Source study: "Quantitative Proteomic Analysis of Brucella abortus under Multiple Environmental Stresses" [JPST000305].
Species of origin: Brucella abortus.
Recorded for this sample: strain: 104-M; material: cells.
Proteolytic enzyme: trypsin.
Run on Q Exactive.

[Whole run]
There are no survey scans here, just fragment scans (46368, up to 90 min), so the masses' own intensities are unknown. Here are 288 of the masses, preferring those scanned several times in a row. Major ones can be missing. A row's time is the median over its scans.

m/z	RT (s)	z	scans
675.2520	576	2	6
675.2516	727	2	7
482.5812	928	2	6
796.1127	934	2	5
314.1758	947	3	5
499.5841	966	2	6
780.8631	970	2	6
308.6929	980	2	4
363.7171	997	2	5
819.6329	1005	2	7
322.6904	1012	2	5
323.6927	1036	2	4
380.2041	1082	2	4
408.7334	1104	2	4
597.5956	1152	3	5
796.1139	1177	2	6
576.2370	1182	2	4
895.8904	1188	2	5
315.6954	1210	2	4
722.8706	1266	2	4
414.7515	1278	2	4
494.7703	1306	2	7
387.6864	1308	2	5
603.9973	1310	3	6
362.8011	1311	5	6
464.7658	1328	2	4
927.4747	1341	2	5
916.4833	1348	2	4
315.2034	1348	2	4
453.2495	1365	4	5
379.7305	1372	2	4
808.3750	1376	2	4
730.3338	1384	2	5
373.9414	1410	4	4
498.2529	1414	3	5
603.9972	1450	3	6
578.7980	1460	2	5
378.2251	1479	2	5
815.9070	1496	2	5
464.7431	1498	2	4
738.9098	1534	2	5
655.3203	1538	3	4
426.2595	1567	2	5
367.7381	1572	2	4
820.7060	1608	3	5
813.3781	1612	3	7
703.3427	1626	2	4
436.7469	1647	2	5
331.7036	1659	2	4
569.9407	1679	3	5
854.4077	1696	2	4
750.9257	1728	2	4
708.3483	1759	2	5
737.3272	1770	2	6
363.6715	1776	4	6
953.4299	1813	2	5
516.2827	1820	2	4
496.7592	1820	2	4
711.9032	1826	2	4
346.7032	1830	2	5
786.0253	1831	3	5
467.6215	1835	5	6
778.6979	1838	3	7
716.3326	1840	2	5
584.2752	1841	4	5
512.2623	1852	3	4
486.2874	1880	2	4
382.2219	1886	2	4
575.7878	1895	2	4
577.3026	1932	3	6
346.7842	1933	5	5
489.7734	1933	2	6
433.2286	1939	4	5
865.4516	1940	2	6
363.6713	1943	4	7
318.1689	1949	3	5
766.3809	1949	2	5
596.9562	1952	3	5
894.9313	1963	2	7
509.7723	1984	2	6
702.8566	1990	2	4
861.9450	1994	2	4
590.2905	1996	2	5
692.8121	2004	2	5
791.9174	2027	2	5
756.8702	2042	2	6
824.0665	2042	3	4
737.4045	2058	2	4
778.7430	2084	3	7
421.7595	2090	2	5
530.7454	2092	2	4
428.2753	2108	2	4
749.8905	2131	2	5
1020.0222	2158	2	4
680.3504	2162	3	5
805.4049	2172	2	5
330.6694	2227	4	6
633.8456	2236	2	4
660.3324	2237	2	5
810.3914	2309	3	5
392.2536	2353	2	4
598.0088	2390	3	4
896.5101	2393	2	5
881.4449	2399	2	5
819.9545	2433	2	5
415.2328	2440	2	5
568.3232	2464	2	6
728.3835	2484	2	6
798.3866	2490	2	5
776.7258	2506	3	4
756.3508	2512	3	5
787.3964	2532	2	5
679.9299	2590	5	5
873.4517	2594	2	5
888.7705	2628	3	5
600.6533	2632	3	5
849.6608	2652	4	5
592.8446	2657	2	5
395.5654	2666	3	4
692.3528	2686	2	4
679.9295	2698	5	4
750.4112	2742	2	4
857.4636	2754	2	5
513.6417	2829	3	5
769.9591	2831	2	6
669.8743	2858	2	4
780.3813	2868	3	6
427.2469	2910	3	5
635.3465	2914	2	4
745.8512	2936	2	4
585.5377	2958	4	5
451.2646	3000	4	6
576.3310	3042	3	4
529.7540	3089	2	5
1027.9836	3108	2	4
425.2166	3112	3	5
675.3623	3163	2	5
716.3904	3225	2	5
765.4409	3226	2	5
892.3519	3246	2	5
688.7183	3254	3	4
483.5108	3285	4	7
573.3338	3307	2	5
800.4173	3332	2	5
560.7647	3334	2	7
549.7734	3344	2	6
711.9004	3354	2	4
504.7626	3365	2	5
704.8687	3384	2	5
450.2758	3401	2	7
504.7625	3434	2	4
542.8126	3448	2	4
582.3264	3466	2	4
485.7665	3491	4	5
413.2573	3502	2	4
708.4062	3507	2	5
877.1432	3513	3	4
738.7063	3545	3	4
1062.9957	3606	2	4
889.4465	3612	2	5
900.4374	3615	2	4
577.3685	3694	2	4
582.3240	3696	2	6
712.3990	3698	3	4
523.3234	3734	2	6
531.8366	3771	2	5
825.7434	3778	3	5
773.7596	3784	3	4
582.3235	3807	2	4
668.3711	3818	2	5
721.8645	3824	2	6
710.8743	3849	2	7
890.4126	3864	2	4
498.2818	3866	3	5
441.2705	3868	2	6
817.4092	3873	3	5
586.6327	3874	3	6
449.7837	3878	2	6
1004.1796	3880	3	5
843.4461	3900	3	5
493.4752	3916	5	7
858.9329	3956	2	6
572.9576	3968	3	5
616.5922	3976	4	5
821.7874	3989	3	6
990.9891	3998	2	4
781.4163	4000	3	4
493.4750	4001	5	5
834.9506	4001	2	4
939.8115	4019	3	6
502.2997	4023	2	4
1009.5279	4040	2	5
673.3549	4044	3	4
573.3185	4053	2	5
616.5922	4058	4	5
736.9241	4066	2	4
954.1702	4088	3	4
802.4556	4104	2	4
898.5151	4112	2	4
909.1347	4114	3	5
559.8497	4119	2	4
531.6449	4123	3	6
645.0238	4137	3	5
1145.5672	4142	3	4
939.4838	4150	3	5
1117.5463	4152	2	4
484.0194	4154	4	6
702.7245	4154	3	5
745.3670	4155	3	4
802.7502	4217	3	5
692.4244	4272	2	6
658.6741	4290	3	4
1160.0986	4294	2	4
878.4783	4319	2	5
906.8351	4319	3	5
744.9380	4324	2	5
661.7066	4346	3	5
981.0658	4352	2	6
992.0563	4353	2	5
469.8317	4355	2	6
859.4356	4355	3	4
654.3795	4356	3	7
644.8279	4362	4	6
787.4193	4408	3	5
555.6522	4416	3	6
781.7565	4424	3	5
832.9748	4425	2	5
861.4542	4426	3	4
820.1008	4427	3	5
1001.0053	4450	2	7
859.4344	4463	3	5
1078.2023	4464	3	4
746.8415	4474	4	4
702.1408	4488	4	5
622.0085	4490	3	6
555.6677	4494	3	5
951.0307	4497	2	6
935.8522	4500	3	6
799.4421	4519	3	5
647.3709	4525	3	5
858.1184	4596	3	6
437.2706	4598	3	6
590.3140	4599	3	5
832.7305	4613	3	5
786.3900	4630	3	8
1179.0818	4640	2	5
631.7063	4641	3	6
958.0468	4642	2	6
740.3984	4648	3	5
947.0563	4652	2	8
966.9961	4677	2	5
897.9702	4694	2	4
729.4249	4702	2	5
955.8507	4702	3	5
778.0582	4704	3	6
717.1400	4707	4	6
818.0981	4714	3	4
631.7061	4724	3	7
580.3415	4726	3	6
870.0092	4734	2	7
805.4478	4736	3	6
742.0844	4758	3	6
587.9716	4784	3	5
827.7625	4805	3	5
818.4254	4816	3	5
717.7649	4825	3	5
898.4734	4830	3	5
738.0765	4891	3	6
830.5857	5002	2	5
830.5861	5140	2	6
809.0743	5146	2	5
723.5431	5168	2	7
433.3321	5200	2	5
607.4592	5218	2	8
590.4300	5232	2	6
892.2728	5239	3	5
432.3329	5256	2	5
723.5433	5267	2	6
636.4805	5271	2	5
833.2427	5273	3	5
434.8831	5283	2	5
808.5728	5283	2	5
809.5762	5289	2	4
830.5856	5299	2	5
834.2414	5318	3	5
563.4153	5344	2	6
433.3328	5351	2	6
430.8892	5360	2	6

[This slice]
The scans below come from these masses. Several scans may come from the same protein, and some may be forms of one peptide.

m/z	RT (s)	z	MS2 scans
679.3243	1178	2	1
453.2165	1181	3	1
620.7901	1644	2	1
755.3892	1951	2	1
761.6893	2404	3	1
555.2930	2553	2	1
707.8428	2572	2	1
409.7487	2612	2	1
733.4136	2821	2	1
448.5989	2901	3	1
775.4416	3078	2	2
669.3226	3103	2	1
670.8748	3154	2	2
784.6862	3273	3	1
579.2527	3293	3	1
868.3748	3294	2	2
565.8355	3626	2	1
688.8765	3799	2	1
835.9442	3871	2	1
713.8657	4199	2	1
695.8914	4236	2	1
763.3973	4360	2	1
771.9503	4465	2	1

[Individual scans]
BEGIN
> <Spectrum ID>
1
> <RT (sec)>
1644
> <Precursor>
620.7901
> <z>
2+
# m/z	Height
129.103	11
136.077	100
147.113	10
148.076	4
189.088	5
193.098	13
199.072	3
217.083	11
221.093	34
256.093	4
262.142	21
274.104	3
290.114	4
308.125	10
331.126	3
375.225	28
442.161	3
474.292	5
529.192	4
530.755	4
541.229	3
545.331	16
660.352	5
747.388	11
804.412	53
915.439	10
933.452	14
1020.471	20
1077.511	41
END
Rank 1: YGSEGSDAVLDK
Probability: 0.99
Source protein: Transcription-repair-coupling factor (mfd, Q577X8)
Assigned peaks:
* 129.103 = y1-H2O+
* 136.077 = imm. Y
* 147.113 = y1+
* 189.088 = SE-CO internal
* 193.098 = a2+
* 199.072 = SE-H2O internal
* 217.083 = SE internal
* 221.093 = b2+
* 256.093 = GSE-H2O internal
* 262.142 = y2+
* 274.104 = GSE internal
* 290.114 = b3-H2O+
* 308.125 = b3+
* 331.126 = GSEG internal
* 375.225 = y3+
* 474.292 = y4+
* 545.331 = y5+
* 660.352 = y6+
* 747.388 = y7+
* 804.412 = y8+
* 915.439 = y9-H2O+
* 933.452 = y9+
* 1077.511 = y11+

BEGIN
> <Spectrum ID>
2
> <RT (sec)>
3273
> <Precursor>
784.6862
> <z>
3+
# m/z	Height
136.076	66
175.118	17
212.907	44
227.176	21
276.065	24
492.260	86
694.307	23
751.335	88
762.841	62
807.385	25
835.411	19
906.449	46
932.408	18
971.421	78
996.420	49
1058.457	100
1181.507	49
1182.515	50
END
Rank 1: ADC[Carbamidomethyl]PHLIVC[Carbamidomethyl]DISGYGSDGPYR
Probability: 0.90
Source protein: CAIB/BAIF family protein (BruAb2_0161, Q579S9)
Assigned peaks:
* 136.076 = imm. Y
* 175.118 = y1+
* 227.176 = LI internal
* 276.065 = DC[Carbamidomethyl] internal
* 492.260 = y4+
* 694.307 = b6+
* 751.335 = y7+
* 807.385 = b7+
* 906.449 = b8+
* 971.421 = y9+
* 1058.457 = y10+
* 1181.507 = b10+
* 1182.515 = b10+ 13C

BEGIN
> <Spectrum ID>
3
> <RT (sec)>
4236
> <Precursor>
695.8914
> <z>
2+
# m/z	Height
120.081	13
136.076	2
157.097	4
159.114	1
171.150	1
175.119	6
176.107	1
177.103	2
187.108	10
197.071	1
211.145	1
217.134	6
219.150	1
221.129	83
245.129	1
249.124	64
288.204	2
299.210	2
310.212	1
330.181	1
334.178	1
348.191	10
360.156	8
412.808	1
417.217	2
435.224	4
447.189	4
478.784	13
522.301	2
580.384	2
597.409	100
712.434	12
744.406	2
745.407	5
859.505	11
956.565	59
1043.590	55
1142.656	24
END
Rank 1: TFVSPFDPLVIR
Probability: 0.99
Source protein: Transcription-repair-coupling factor (mfd, Q577X8)
Assigned peaks:
* 120.081 = imm. F
* 159.114 = VS-CO internal
* 175.119 = y1+
* 187.108 = VS internal
* 211.145 = PL internal
* 217.134 = PF-CO internal
* 221.129 = a2+
* 245.129 = PF internal
* 249.124 = b2+
* 288.204 = y2+
* 310.212 = PLV internal
* 330.181 = b3-H2O+
* 334.178 = FVS internal
* 348.191 = b3+
* 360.156 = PFD internal
* 417.217 = b4-H2O+
* 435.224 = b4+
* 447.189 = SPFD internal
* 478.784 = y8++
* 522.301 = y9++
* 580.384 = y5-NH3+
* 597.409 = y5+
* 712.434 = y6+
* 859.505 = y7+
* 956.565 = y8+
* 1043.590 = y9+
* 1142.656 = y10+

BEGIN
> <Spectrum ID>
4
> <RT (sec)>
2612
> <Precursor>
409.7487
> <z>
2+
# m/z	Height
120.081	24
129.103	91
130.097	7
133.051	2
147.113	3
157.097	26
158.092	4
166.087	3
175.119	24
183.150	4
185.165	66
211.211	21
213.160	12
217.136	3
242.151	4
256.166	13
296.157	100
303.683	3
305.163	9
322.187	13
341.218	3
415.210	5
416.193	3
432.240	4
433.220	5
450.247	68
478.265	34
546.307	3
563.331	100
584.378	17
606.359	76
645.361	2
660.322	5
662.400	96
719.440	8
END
Rank 1: GVVIQFR
Probability: 0.99
Source protein: Transcription-repair-coupling factor (mfd, Q577X8)
Assigned peaks:
* 120.081 = imm. F
* 129.103 = a2+
* 157.097 = b2+
* 158.092 = y1-NH3+
* 175.119 = y1+
* 185.165 = VI-CO internal
* 213.160 = VI internal
* 242.151 = IQ internal
* 256.166 = b3+
* 305.163 = y2-NH3+
* 322.187 = y2+
* 341.218 = VIQ internal
* 433.220 = y3-NH3+
* 450.247 = y3+
* 546.307 = y4-NH3+
* 563.331 = y4+
* 662.400 = y5+

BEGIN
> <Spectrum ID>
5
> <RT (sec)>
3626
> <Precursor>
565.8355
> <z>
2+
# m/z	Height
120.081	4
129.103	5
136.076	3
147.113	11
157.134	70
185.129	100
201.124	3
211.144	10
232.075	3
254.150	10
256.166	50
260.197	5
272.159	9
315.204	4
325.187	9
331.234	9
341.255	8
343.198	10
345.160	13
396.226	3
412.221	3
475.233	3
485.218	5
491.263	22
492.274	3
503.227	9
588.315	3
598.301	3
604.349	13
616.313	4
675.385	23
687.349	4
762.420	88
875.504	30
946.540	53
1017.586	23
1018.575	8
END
Rank 1: LAALSALC[Carbamidomethyl]ALK
Probability: 0.99
Source protein: Transcription-repair-coupling factor (mfd, Q577X8)
Assigned peaks:
* 129.103 = y1-H2O+
* 147.113 = y1+
* 157.134 = a2+
* 185.129 = b2+
* 201.124 = LS internal
* 232.075 = C[Carbamidomethyl]A internal
* 254.150 = ALS-H2O internal
* 256.166 = b3+
* 260.197 = y2+
* 272.159 = ALS internal
* 331.234 = y3+
* 343.198 = AALS internal
* 345.160 = ALC[Carbamidomethyl] internal
* 491.263 = y4+
* 604.349 = y5+
* 675.385 = y6+
* 762.420 = y7+
* 875.504 = y8+
* 946.540 = y9+
* 1017.586 = y10+

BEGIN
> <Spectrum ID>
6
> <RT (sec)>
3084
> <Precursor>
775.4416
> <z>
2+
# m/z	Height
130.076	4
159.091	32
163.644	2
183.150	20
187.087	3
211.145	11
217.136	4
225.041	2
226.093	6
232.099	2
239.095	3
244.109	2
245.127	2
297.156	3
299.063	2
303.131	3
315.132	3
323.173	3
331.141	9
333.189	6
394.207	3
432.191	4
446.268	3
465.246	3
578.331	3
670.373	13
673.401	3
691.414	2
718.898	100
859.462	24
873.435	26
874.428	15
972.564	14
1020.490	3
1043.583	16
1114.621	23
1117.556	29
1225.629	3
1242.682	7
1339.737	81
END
Rank 1: LPPQAALGEQVISAR
Probability: 0.99
Source protein: Transcription-repair-coupling factor (mfd, Q577X8)
Assigned peaks:
* 183.150 = a2+
* 211.145 = b2+
* 297.156 = PQA internal
* 315.132 = GEQ internal
* 323.173 = PPQ internal
* 333.189 = y3+
* 394.207 = PPQA internal
* 446.268 = y4+
* 465.246 = PPQAA internal
* 578.331 = b6+
* 670.373 = y13++
* 673.401 = y6+
* 691.414 = b7+
* 718.898 = y14++
* 859.462 = y8+
* 1043.583 = y10+
* 1114.621 = y11+
* 1242.682 = y12+
* 1339.737 = y13+

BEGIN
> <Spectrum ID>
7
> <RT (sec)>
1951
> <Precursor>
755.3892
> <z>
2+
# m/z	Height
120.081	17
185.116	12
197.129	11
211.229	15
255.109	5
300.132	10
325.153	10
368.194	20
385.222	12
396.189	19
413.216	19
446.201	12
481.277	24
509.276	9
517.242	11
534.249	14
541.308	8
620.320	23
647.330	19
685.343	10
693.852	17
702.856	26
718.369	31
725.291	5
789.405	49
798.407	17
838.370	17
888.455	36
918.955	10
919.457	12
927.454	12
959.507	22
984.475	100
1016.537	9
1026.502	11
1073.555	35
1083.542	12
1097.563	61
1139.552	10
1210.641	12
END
Rank 1: GAGNLLGEEQSGHIK
Probability: 0.90
Source protein: Transcription-repair-coupling factor (mfd, Q577X8)
Assigned peaks:
* 300.132 = b4+
* 385.222 = a5+
* 396.189 = b5-NH3+
* 413.216 = b5+
* 509.276 = b6-NH3+
* 541.308 = y5+
* 718.369 = y14-NH3++
* 798.407 = y7+
* 927.454 = y8+
* 984.475 = y9+
* 1097.563 = y10+
* 1210.641 = y11+

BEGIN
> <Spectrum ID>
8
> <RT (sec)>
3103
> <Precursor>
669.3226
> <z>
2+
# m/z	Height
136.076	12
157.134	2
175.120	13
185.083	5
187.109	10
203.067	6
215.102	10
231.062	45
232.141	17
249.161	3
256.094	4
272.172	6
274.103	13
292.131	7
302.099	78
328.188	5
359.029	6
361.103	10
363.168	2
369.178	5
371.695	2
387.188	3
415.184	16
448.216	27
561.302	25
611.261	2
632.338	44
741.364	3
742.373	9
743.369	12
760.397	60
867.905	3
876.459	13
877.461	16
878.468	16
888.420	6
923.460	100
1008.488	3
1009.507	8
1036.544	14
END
Rank 1: DDALYQAISEGR
Probability: 0.99
Source protein: Transcription-repair-coupling factor (mfd, Q577X8)
Assigned peaks:
* 136.076 = imm. Y
* 175.120 = y1+
* 203.067 = a2+
* 231.062 = b2+
* 232.141 = y2+
* 274.103 = a3+
* 292.131 = YQ internal
* 302.099 = b3+
* 363.168 = YQA internal
* 371.695 = y7-H2O++
* 387.188 = a4+
* 415.184 = b4+
* 448.216 = y4+
* 561.302 = y5+
* 632.338 = y6+
* 743.369 = y7-NH3+
* 760.397 = y7+
* 923.460 = y8+
* 1036.544 = y9+

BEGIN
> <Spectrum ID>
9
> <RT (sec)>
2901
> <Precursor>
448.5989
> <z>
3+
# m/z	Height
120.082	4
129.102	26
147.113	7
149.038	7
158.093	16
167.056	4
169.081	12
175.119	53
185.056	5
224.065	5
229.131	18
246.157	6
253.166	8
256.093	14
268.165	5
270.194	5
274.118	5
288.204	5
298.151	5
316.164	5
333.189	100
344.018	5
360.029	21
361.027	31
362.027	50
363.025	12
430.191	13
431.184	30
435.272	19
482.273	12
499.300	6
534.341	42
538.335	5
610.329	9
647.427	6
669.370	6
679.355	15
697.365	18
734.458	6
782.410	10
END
Rank 1: IRPDQSIVFIR
Probability: 0.99
Source protein: Transcription-repair-coupling factor (mfd, Q577X8)
Assigned peaks:
* 120.082 = imm. F
* 158.093 = y1-NH3+
* 175.119 = y1+
* 253.166 = b2-NH3+
* 270.194 = b2+
* 288.204 = y2+
* 435.272 = y3+
* 482.273 = b4+
* 534.341 = y4+
* 610.329 = b5+
* 647.427 = y5+
* 669.370 = a6+
* 679.355 = b6-H2O+
* 697.365 = b6+
* 734.458 = y6+

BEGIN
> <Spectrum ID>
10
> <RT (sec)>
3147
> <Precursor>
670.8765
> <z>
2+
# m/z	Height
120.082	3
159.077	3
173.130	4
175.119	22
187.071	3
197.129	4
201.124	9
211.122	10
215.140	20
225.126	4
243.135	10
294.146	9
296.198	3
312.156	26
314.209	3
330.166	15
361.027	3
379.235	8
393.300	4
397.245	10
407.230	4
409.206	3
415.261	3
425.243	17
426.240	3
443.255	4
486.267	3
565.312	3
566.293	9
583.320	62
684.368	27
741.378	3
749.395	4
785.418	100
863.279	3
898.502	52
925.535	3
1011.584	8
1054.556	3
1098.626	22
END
Rank 1: ELSLITTPPVDR
Probability: 0.99
Source protein: Transcription-repair-coupling factor (mfd, Q577X8)
Assigned peaks:
* 173.130 = LS-CO internal
* 175.119 = y1+
* 197.129 = PV internal
* 201.124 = LS internal
* 215.140 = a2+
* 225.126 = b2-H2O+
* 243.135 = b2+
* 296.198 = LSL-H2O internal
* 312.156 = b3-H2O+
* 314.209 = LSL internal
* 330.166 = b3+
* 409.206 = PPVD internal
* 425.243 = b4-H2O+
* 443.255 = b4+
* 486.267 = y4+
* 565.312 = y5-H2O+
* 566.293 = y5-NH3+
* 583.320 = y5+
* 684.368 = y6+
* 785.418 = y7+
* 898.502 = y8+
* 1011.584 = y9+
* 1098.626 = y10+

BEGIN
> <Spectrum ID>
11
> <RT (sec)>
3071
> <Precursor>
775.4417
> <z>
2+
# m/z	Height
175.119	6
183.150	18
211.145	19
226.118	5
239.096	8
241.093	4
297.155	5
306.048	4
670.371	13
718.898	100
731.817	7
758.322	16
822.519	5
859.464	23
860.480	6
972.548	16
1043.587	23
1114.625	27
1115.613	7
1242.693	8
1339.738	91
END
Same precursor as scan 6 and at about the same time. The peaks in common include that scan's b2+, y8+, y10+, y11+, y12+, y13+, y13++ and y14++.
Rank 1: LPPQAALGEQVISAR
Probability: 0.99
Source protein: Transcription-repair-coupling factor (mfd, Q577X8)
Assigned peaks:
* 175.119 = y1+
* 183.150 = a2+
* 211.145 = b2+
* 226.118 = PQ internal
* 297.155 = PQA internal
* 670.371 = y13++
* 718.898 = y14++
* 859.464 = y8+
* 972.548 = y9+
* 1043.587 = y10+
* 1114.625 = y11+
* 1242.693 = y12+
* 1339.738 = y13+

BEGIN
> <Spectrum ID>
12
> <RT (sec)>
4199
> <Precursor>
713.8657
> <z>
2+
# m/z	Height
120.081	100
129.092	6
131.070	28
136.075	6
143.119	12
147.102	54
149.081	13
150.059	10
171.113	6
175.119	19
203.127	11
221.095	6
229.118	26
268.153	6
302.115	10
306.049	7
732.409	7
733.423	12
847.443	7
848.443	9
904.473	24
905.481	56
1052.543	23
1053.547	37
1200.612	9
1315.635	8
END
Rank 1: LDFFGDTLETIR
Probability: 0.85
Next best: other [0.15]
Source protein: Transcription-repair-coupling factor (mfd, Q577X8)
Assigned peaks:
* 120.081 = imm. F
* 175.119 = y1+
* 229.118 = b2+
* 847.443 = y7+
* 904.473 = y8+

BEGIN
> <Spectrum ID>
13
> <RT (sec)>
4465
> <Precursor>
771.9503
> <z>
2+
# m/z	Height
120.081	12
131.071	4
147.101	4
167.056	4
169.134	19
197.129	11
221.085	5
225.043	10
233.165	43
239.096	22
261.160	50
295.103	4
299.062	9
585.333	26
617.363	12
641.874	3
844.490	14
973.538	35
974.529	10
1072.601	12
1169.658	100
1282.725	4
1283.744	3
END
Rank 1: LFLPVENIELLSR
Probability: 0.99
Source protein: Transcription-repair-coupling factor (mfd, Q577X8)
Assigned peaks:
* 120.081 = imm. F
* 169.134 = PV-CO internal
* 197.129 = PV internal
* 233.165 = a2+
* 261.160 = b2+
* 585.333 = y10++
* 617.363 = y5+
* 641.874 = y11++
* 844.490 = y7+
* 973.538 = y8+
* 1072.601 = y9+
* 1169.658 = y10+

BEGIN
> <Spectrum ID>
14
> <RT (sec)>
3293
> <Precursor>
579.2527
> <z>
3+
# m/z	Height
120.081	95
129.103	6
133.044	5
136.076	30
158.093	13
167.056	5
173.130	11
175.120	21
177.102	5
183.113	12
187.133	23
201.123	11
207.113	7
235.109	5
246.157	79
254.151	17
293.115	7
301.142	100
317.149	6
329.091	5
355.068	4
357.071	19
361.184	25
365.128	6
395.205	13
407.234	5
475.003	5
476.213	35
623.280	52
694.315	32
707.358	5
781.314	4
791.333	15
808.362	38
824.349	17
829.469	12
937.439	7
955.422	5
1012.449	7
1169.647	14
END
Rank 1: LSAYEC[Carbamidomethyl]GFNAFDDAR
Probability: 0.99
Source protein: NADH-quinone oxidoreductase subunit A (nuoA, Q57DV1)
Assigned peaks:
* 120.081 = imm. F
* 133.044 = imm. C(cam)
* 136.076 = imm. Y
* 158.093 = y1-NH3+
* 173.130 = a2+
* 175.120 = y1+
* 183.113 = b2-H2O+
* 201.123 = b2+
* 207.113 = AY-CO internal
* 235.109 = AY internal
* 246.157 = y2+
* 254.151 = b3-H2O+
* 293.115 = YE internal
* 361.184 = y3+
* 365.128 = C[Carbamidomethyl]GF internal
* 476.213 = y4+
* 623.280 = y5+
* 694.315 = y6+
* 781.314 = b7+
* 791.333 = y7-NH3+
* 808.362 = y7+
* 955.422 = y8+
* 1012.449 = y9+

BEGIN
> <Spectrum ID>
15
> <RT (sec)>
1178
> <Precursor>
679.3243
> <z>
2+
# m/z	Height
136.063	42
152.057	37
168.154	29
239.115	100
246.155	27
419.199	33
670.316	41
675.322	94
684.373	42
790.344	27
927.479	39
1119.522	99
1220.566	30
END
Rank 1: HTMVVDHYEAR
Probability: 0.99
Source protein: Transcription-repair-coupling factor (mfd, Q577X8)
Assigned peaks:
* 239.115 = b2+
* 246.155 = y2+
* 670.316 = precursor-H2O++
* 675.322 = y5+
* 790.344 = y6+
* 1119.522 = y9+
* 1220.566 = y10+

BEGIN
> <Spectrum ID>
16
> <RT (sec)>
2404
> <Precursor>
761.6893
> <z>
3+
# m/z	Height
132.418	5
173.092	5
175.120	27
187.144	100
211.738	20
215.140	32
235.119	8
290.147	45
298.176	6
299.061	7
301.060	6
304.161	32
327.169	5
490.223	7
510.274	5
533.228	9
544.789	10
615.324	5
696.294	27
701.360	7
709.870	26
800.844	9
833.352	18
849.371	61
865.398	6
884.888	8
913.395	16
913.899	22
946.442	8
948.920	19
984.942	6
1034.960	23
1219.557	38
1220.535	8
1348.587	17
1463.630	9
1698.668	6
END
Rank 1: TITAAGAPHDC[Carbamidomethyl]LEIHYAGDDR
Probability: 0.99
Source protein: Transcription-repair-coupling factor (mfd, Q577X8)
Assigned peaks:
* 173.092 = TA internal
* 175.120 = y1+
* 187.144 = a2+
* 215.140 = b2+
* 235.119 = PH internal
* 290.147 = y2+
* 298.176 = b3-H2O+
* 533.228 = y5+
* 696.294 = y6+
* 800.844 = y13++
* 833.352 = y7+
* 849.371 = y14++
* 884.888 = y15++
* 913.395 = y16++
* 913.899 = y16++ 13C
* 946.442 = y8+
* 948.920 = y17++
* 1034.960 = y19++
* 1348.587 = y11+
* 1463.630 = y12+

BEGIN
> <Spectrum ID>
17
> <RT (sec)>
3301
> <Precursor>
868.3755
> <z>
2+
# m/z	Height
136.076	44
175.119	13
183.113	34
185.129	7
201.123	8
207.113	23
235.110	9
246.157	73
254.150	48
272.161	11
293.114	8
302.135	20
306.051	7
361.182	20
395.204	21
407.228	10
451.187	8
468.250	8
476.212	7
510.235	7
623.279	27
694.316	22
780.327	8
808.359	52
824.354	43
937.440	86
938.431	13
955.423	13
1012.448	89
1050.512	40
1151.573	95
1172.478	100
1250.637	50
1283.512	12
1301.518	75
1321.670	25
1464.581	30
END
Same neutral mass as scan 14, in a different charge state and at about the same time. Shared peaks include scan 14's y2+, y3+, y4+, y5+, y6+, y7+, y8+ and y9+.
Rank 1: LSAYEC[Carbamidomethyl]GFNAFDDAR
Probability: 0.99
Source protein: NADH-quinone oxidoreductase subunit A (nuoA, Q57DV1)
Assigned peaks:
* 136.076 = imm. Y
* 175.119 = y1+
* 183.113 = b2-H2O+
* 201.123 = b2+
* 207.113 = AY-CO internal
* 235.110 = AY internal
* 246.157 = y2+
* 254.150 = b3-H2O+
* 272.161 = b3+
* 293.114 = YE internal
* 361.182 = y3+
* 476.212 = y4+
* 623.279 = y5+
* 694.316 = y6+
* 808.359 = y7+
* 955.423 = y8+
* 1012.448 = y9+
* 1172.478 = y10+
* 1283.512 = y11-H2O+
* 1301.518 = y11+
* 1464.581 = y12+

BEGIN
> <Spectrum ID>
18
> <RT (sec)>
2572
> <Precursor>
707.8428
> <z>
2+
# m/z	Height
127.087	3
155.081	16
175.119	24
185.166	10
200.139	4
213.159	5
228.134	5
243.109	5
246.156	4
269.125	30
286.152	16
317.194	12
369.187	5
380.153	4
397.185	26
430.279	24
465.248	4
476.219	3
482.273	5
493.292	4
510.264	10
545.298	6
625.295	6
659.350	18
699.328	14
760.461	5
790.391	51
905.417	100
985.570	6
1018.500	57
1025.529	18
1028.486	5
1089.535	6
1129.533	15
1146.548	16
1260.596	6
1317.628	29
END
Rank 1: PGNQLDMNDLAAR
Probability: 0.99
Source protein: Transcription-repair-coupling factor (mfd, Q577X8)
Assigned peaks:
* 127.087 = a2+
* 155.081 = b2+
* 175.119 = y1+
* 243.109 = NQ internal
* 246.156 = y2+
* 269.125 = b3+
* 317.194 = y3+
* 369.187 = a4+
* 380.153 = b4-NH3+
* 397.185 = b4+
* 430.279 = y4+
* 482.273 = a5+
* 510.264 = b5+
* 545.298 = y5+
* 625.295 = b6+
* 659.350 = y6+
* 699.328 = precursor-NH3++
* 790.391 = y7+
* 905.417 = y8+
* 1018.500 = y9+
* 1129.533 = y10-NH3+
* 1146.548 = y10+
* 1260.596 = y11+
* 1317.628 = y12+

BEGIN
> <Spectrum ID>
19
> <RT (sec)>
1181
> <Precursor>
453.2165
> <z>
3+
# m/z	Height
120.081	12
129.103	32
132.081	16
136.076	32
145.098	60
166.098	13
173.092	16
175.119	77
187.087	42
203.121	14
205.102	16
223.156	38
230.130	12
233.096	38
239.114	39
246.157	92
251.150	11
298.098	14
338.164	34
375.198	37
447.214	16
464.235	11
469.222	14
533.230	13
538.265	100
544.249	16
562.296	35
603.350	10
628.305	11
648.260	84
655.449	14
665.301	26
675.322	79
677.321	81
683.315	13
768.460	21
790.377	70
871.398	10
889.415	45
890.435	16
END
Same neutral mass as scan 15, at another charge and at about the same time. The peaks in common include scan 15's b2+, y2+ and y5+.
Rank 1: HTMVVDHYEAR
Probability: 0.99
Source protein: Transcription-repair-coupling factor (mfd, Q577X8)
Assigned peaks:
* 136.076 = imm. Y
* 175.119 = y1+
* 205.102 = TM-CO internal
* 233.096 = TM internal
* 239.114 = b2+
* 246.157 = y2+
* 338.164 = y5++
* 375.198 = y3+
* 447.214 = precursor-H2O+++
* 469.222 = b4+
* 538.265 = y4+
* 665.301 = b6-H2O+
* 675.322 = y5+
* 683.315 = b6+
* 871.398 = y7-H2O+
* 889.415 = y7+

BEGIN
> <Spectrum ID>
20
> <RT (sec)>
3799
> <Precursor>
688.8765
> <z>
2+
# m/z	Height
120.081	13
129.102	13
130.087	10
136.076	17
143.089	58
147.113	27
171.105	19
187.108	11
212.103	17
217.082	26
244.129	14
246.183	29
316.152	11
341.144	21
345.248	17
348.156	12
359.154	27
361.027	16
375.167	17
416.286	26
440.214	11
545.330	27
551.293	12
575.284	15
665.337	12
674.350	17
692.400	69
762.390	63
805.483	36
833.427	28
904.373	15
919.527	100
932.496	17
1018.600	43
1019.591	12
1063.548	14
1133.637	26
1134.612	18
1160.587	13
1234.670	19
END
Rank 1: AATDVNLFEAVVK
Probability: 0.99
Source protein: Transcription-repair-coupling factor (mfd, Q577X8)
Assigned peaks:
* 120.081 = imm. F
* 129.102 = y1-H2O+
* 130.087 = y1-NH3+
* 147.113 = y1+
* 217.082 = TD internal
* 244.129 = b3+
* 246.183 = y2+
* 316.152 = TDV internal
* 341.144 = b4-H2O+
* 345.248 = y3+
* 348.156 = FEA internal
* 359.154 = b4+
* 416.286 = y4+
* 440.214 = b5-H2O+
* 545.330 = y5+
* 692.400 = y6+
* 805.483 = y7+
* 919.527 = y8+
* 1018.600 = y9+
* 1133.637 = y10+
* 1234.670 = y11+
Another precursor seems to contribute: WDLDPNYPMVAPNYAAAR [z=3] - y5+ 551.293, y6+ 665.337, y7+ 762.390, y8+ 833.427, y9+ 932.496, y11+ 1160.587

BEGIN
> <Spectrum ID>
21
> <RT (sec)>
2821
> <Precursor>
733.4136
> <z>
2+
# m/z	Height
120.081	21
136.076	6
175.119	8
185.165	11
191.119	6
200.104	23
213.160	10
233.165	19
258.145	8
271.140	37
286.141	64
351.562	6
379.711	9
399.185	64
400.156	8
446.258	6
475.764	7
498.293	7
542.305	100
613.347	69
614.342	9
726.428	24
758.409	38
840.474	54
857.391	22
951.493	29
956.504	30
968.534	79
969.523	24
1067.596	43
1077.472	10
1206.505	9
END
Rank 1: ADVLVQNLAPGAAAR
Probability: 0.99
Source protein: CAIB/BAIF family protein (BruAb2_0161, Q579S9)
Assigned peaks:
* 175.119 = y1+
* 185.165 = VL-CO internal
* 200.104 = GAA internal
* 213.160 = VL internal
* 258.145 = a3+
* 271.140 = GAAA internal
* 286.141 = b3+
* 498.293 = b5+
* 542.305 = y6+
* 613.347 = y7+
* 726.428 = y8+
* 840.474 = y9+
* 968.534 = y10+
* 1067.596 = y11+

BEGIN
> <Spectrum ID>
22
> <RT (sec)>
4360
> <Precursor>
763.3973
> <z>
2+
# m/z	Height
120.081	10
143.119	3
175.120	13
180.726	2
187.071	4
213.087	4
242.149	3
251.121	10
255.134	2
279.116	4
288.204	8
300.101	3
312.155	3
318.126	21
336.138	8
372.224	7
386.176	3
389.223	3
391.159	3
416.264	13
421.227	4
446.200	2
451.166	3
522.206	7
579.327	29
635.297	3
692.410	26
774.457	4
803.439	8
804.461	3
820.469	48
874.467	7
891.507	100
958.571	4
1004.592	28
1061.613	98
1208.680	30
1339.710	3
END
Rank 1: ADMFGLAQLYQLR
Probability: 0.99
Source protein: Transcription-repair-coupling factor (mfd, Q577X8)
Assigned peaks:
* 120.081 = imm. F
* 175.120 = y1+
* 187.071 = b2+
* 242.149 = QL internal
* 251.121 = MF-CO internal
* 279.116 = MF internal
* 288.204 = y2+
* 300.101 = b3-H2O+
* 336.138 = MFG internal
* 389.223 = FGLA internal
* 416.264 = y3+
* 451.166 = DMFG internal
* 522.206 = b5+
* 579.327 = y4+
* 692.410 = y5+
* 803.439 = y6-NH3+
* 820.469 = y6+
* 891.507 = y7+
* 1004.592 = y8+
* 1061.613 = y9+
* 1208.680 = y10+
* 1339.710 = y11+

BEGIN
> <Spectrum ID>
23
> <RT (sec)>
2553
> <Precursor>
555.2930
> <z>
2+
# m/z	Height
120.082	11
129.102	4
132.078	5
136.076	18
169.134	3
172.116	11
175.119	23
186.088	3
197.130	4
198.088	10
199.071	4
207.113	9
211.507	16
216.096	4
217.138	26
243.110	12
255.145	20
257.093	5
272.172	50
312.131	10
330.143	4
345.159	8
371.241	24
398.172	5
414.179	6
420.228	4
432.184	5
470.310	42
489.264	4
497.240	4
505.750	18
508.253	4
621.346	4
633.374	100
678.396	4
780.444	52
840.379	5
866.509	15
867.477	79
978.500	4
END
Rank 1: GGQSFYVVPR
Probability: 0.99
Source protein: Transcription-repair-coupling factor (mfd, Q577X8)
Assigned peaks:
* 120.082 = imm. F
* 136.076 = imm. Y
* 169.134 = VP-CO internal
* 175.119 = y1+
* 186.088 = GQ internal
* 197.130 = VP internal
* 243.110 = b3+
* 255.145 = y2-NH3+
* 272.172 = y2+
* 312.131 = b4-H2O+
* 330.143 = b4+
* 371.241 = y3+
* 398.172 = SFY internal
* 470.310 = y4+
* 489.264 = y8-H2O++
* 497.240 = SFYV internal
* 633.374 = y5+
* 780.444 = y6+
* 867.477 = y7+
* 978.500 = y8-NH3+

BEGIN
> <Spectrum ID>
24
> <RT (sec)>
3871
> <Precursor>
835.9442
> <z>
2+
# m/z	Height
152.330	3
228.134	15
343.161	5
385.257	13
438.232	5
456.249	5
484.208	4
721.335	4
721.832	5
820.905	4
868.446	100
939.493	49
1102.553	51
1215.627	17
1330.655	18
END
Rank 1: GGILDLYAPGAEEPLR
Probability: 0.90
Source protein: Transcription-repair-coupling factor (mfd, Q577X8)
Assigned peaks:
* 228.134 = b3+
* 385.257 = y3+
* 438.232 = b5-H2O+
* 456.249 = b5+
* 484.208 = PGAEE internal
* 868.446 = y8+
* 939.493 = y9+
* 1102.553 = y10+
* 1215.627 = y11+
* 1330.655 = y12+

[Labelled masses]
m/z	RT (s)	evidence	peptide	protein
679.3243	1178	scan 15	HTMVVDHYEAR	mfd
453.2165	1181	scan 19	HTMVVDHYEAR	mfd
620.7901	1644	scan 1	YGSEGSDAVLDK	mfd
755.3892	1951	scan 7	GAGNLLGEEQSGHIK	mfd
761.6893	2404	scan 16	TITAAGAPHDC[Carbamidomethyl]LEIHYAGDDR	mfd
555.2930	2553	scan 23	GGQSFYVVPR	mfd
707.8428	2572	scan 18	PGNQLDMNDLAAR	mfd
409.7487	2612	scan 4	GVVIQFR	mfd
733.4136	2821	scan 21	ADVLVQNLAPGAAAR	CAIB/BAIF family protein (Q579S9)
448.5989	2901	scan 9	IRPDQSIVFIR	mfd
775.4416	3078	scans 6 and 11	LPPQAALGEQVISAR	mfd
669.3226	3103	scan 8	DDALYQAISEGR	mfd
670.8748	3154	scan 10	ELSLITTPPVDR	mfd
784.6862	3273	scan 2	ADC[Carbamidomethyl]PHLIVC[Carbamidomethyl]DISGYGSDGPYR	CAIB/BAIF family protein (Q579S9)
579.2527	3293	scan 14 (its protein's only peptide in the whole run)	LSAYEC[Carbamidomethyl]GFNAFDDAR	nuoA (rests on one peptide)
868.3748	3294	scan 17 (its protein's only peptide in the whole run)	LSAYEC[Carbamidomethyl]GFNAFDDAR	nuoA (rests on one peptide)
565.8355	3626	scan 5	LAALSALC[Carbamidomethyl]ALK	mfd
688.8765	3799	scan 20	AATDVNLFEAVVK	mfd
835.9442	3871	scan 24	GGILDLYAPGAEEPLR	mfd
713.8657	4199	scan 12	LDFFGDTLETIR	mfd
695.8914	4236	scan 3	TFVSPFDPLVIR	mfd
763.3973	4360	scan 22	ADMFGLAQLYQLR	mfd
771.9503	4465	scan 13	LFLPVENIELLSR	mfd

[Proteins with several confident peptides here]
- Scans 1, 3, 4, 5, 6, 7, 8, 9, 10, 11, 12, 13, 15, 16, 18, 19, 20, 22, 23 and 24: 18 peptides of Transcription-repair-coupling factor (mfd, Q577X8). These scans cover residues 99-109, 128-155, 177-204, 252-263, 305-315, 388-400, 524-569, 797-808, 813-824, 834-843, 913-925, 979-993, 1106-1112 and 1135-1145 of its 1170 residues.
- Scans 2 and 21: 2 peptides of CAIB/BAIF family protein (BruAb2_0161, Q579S9). These scans cover residues 101-115 and 125-145 of its 405 residues.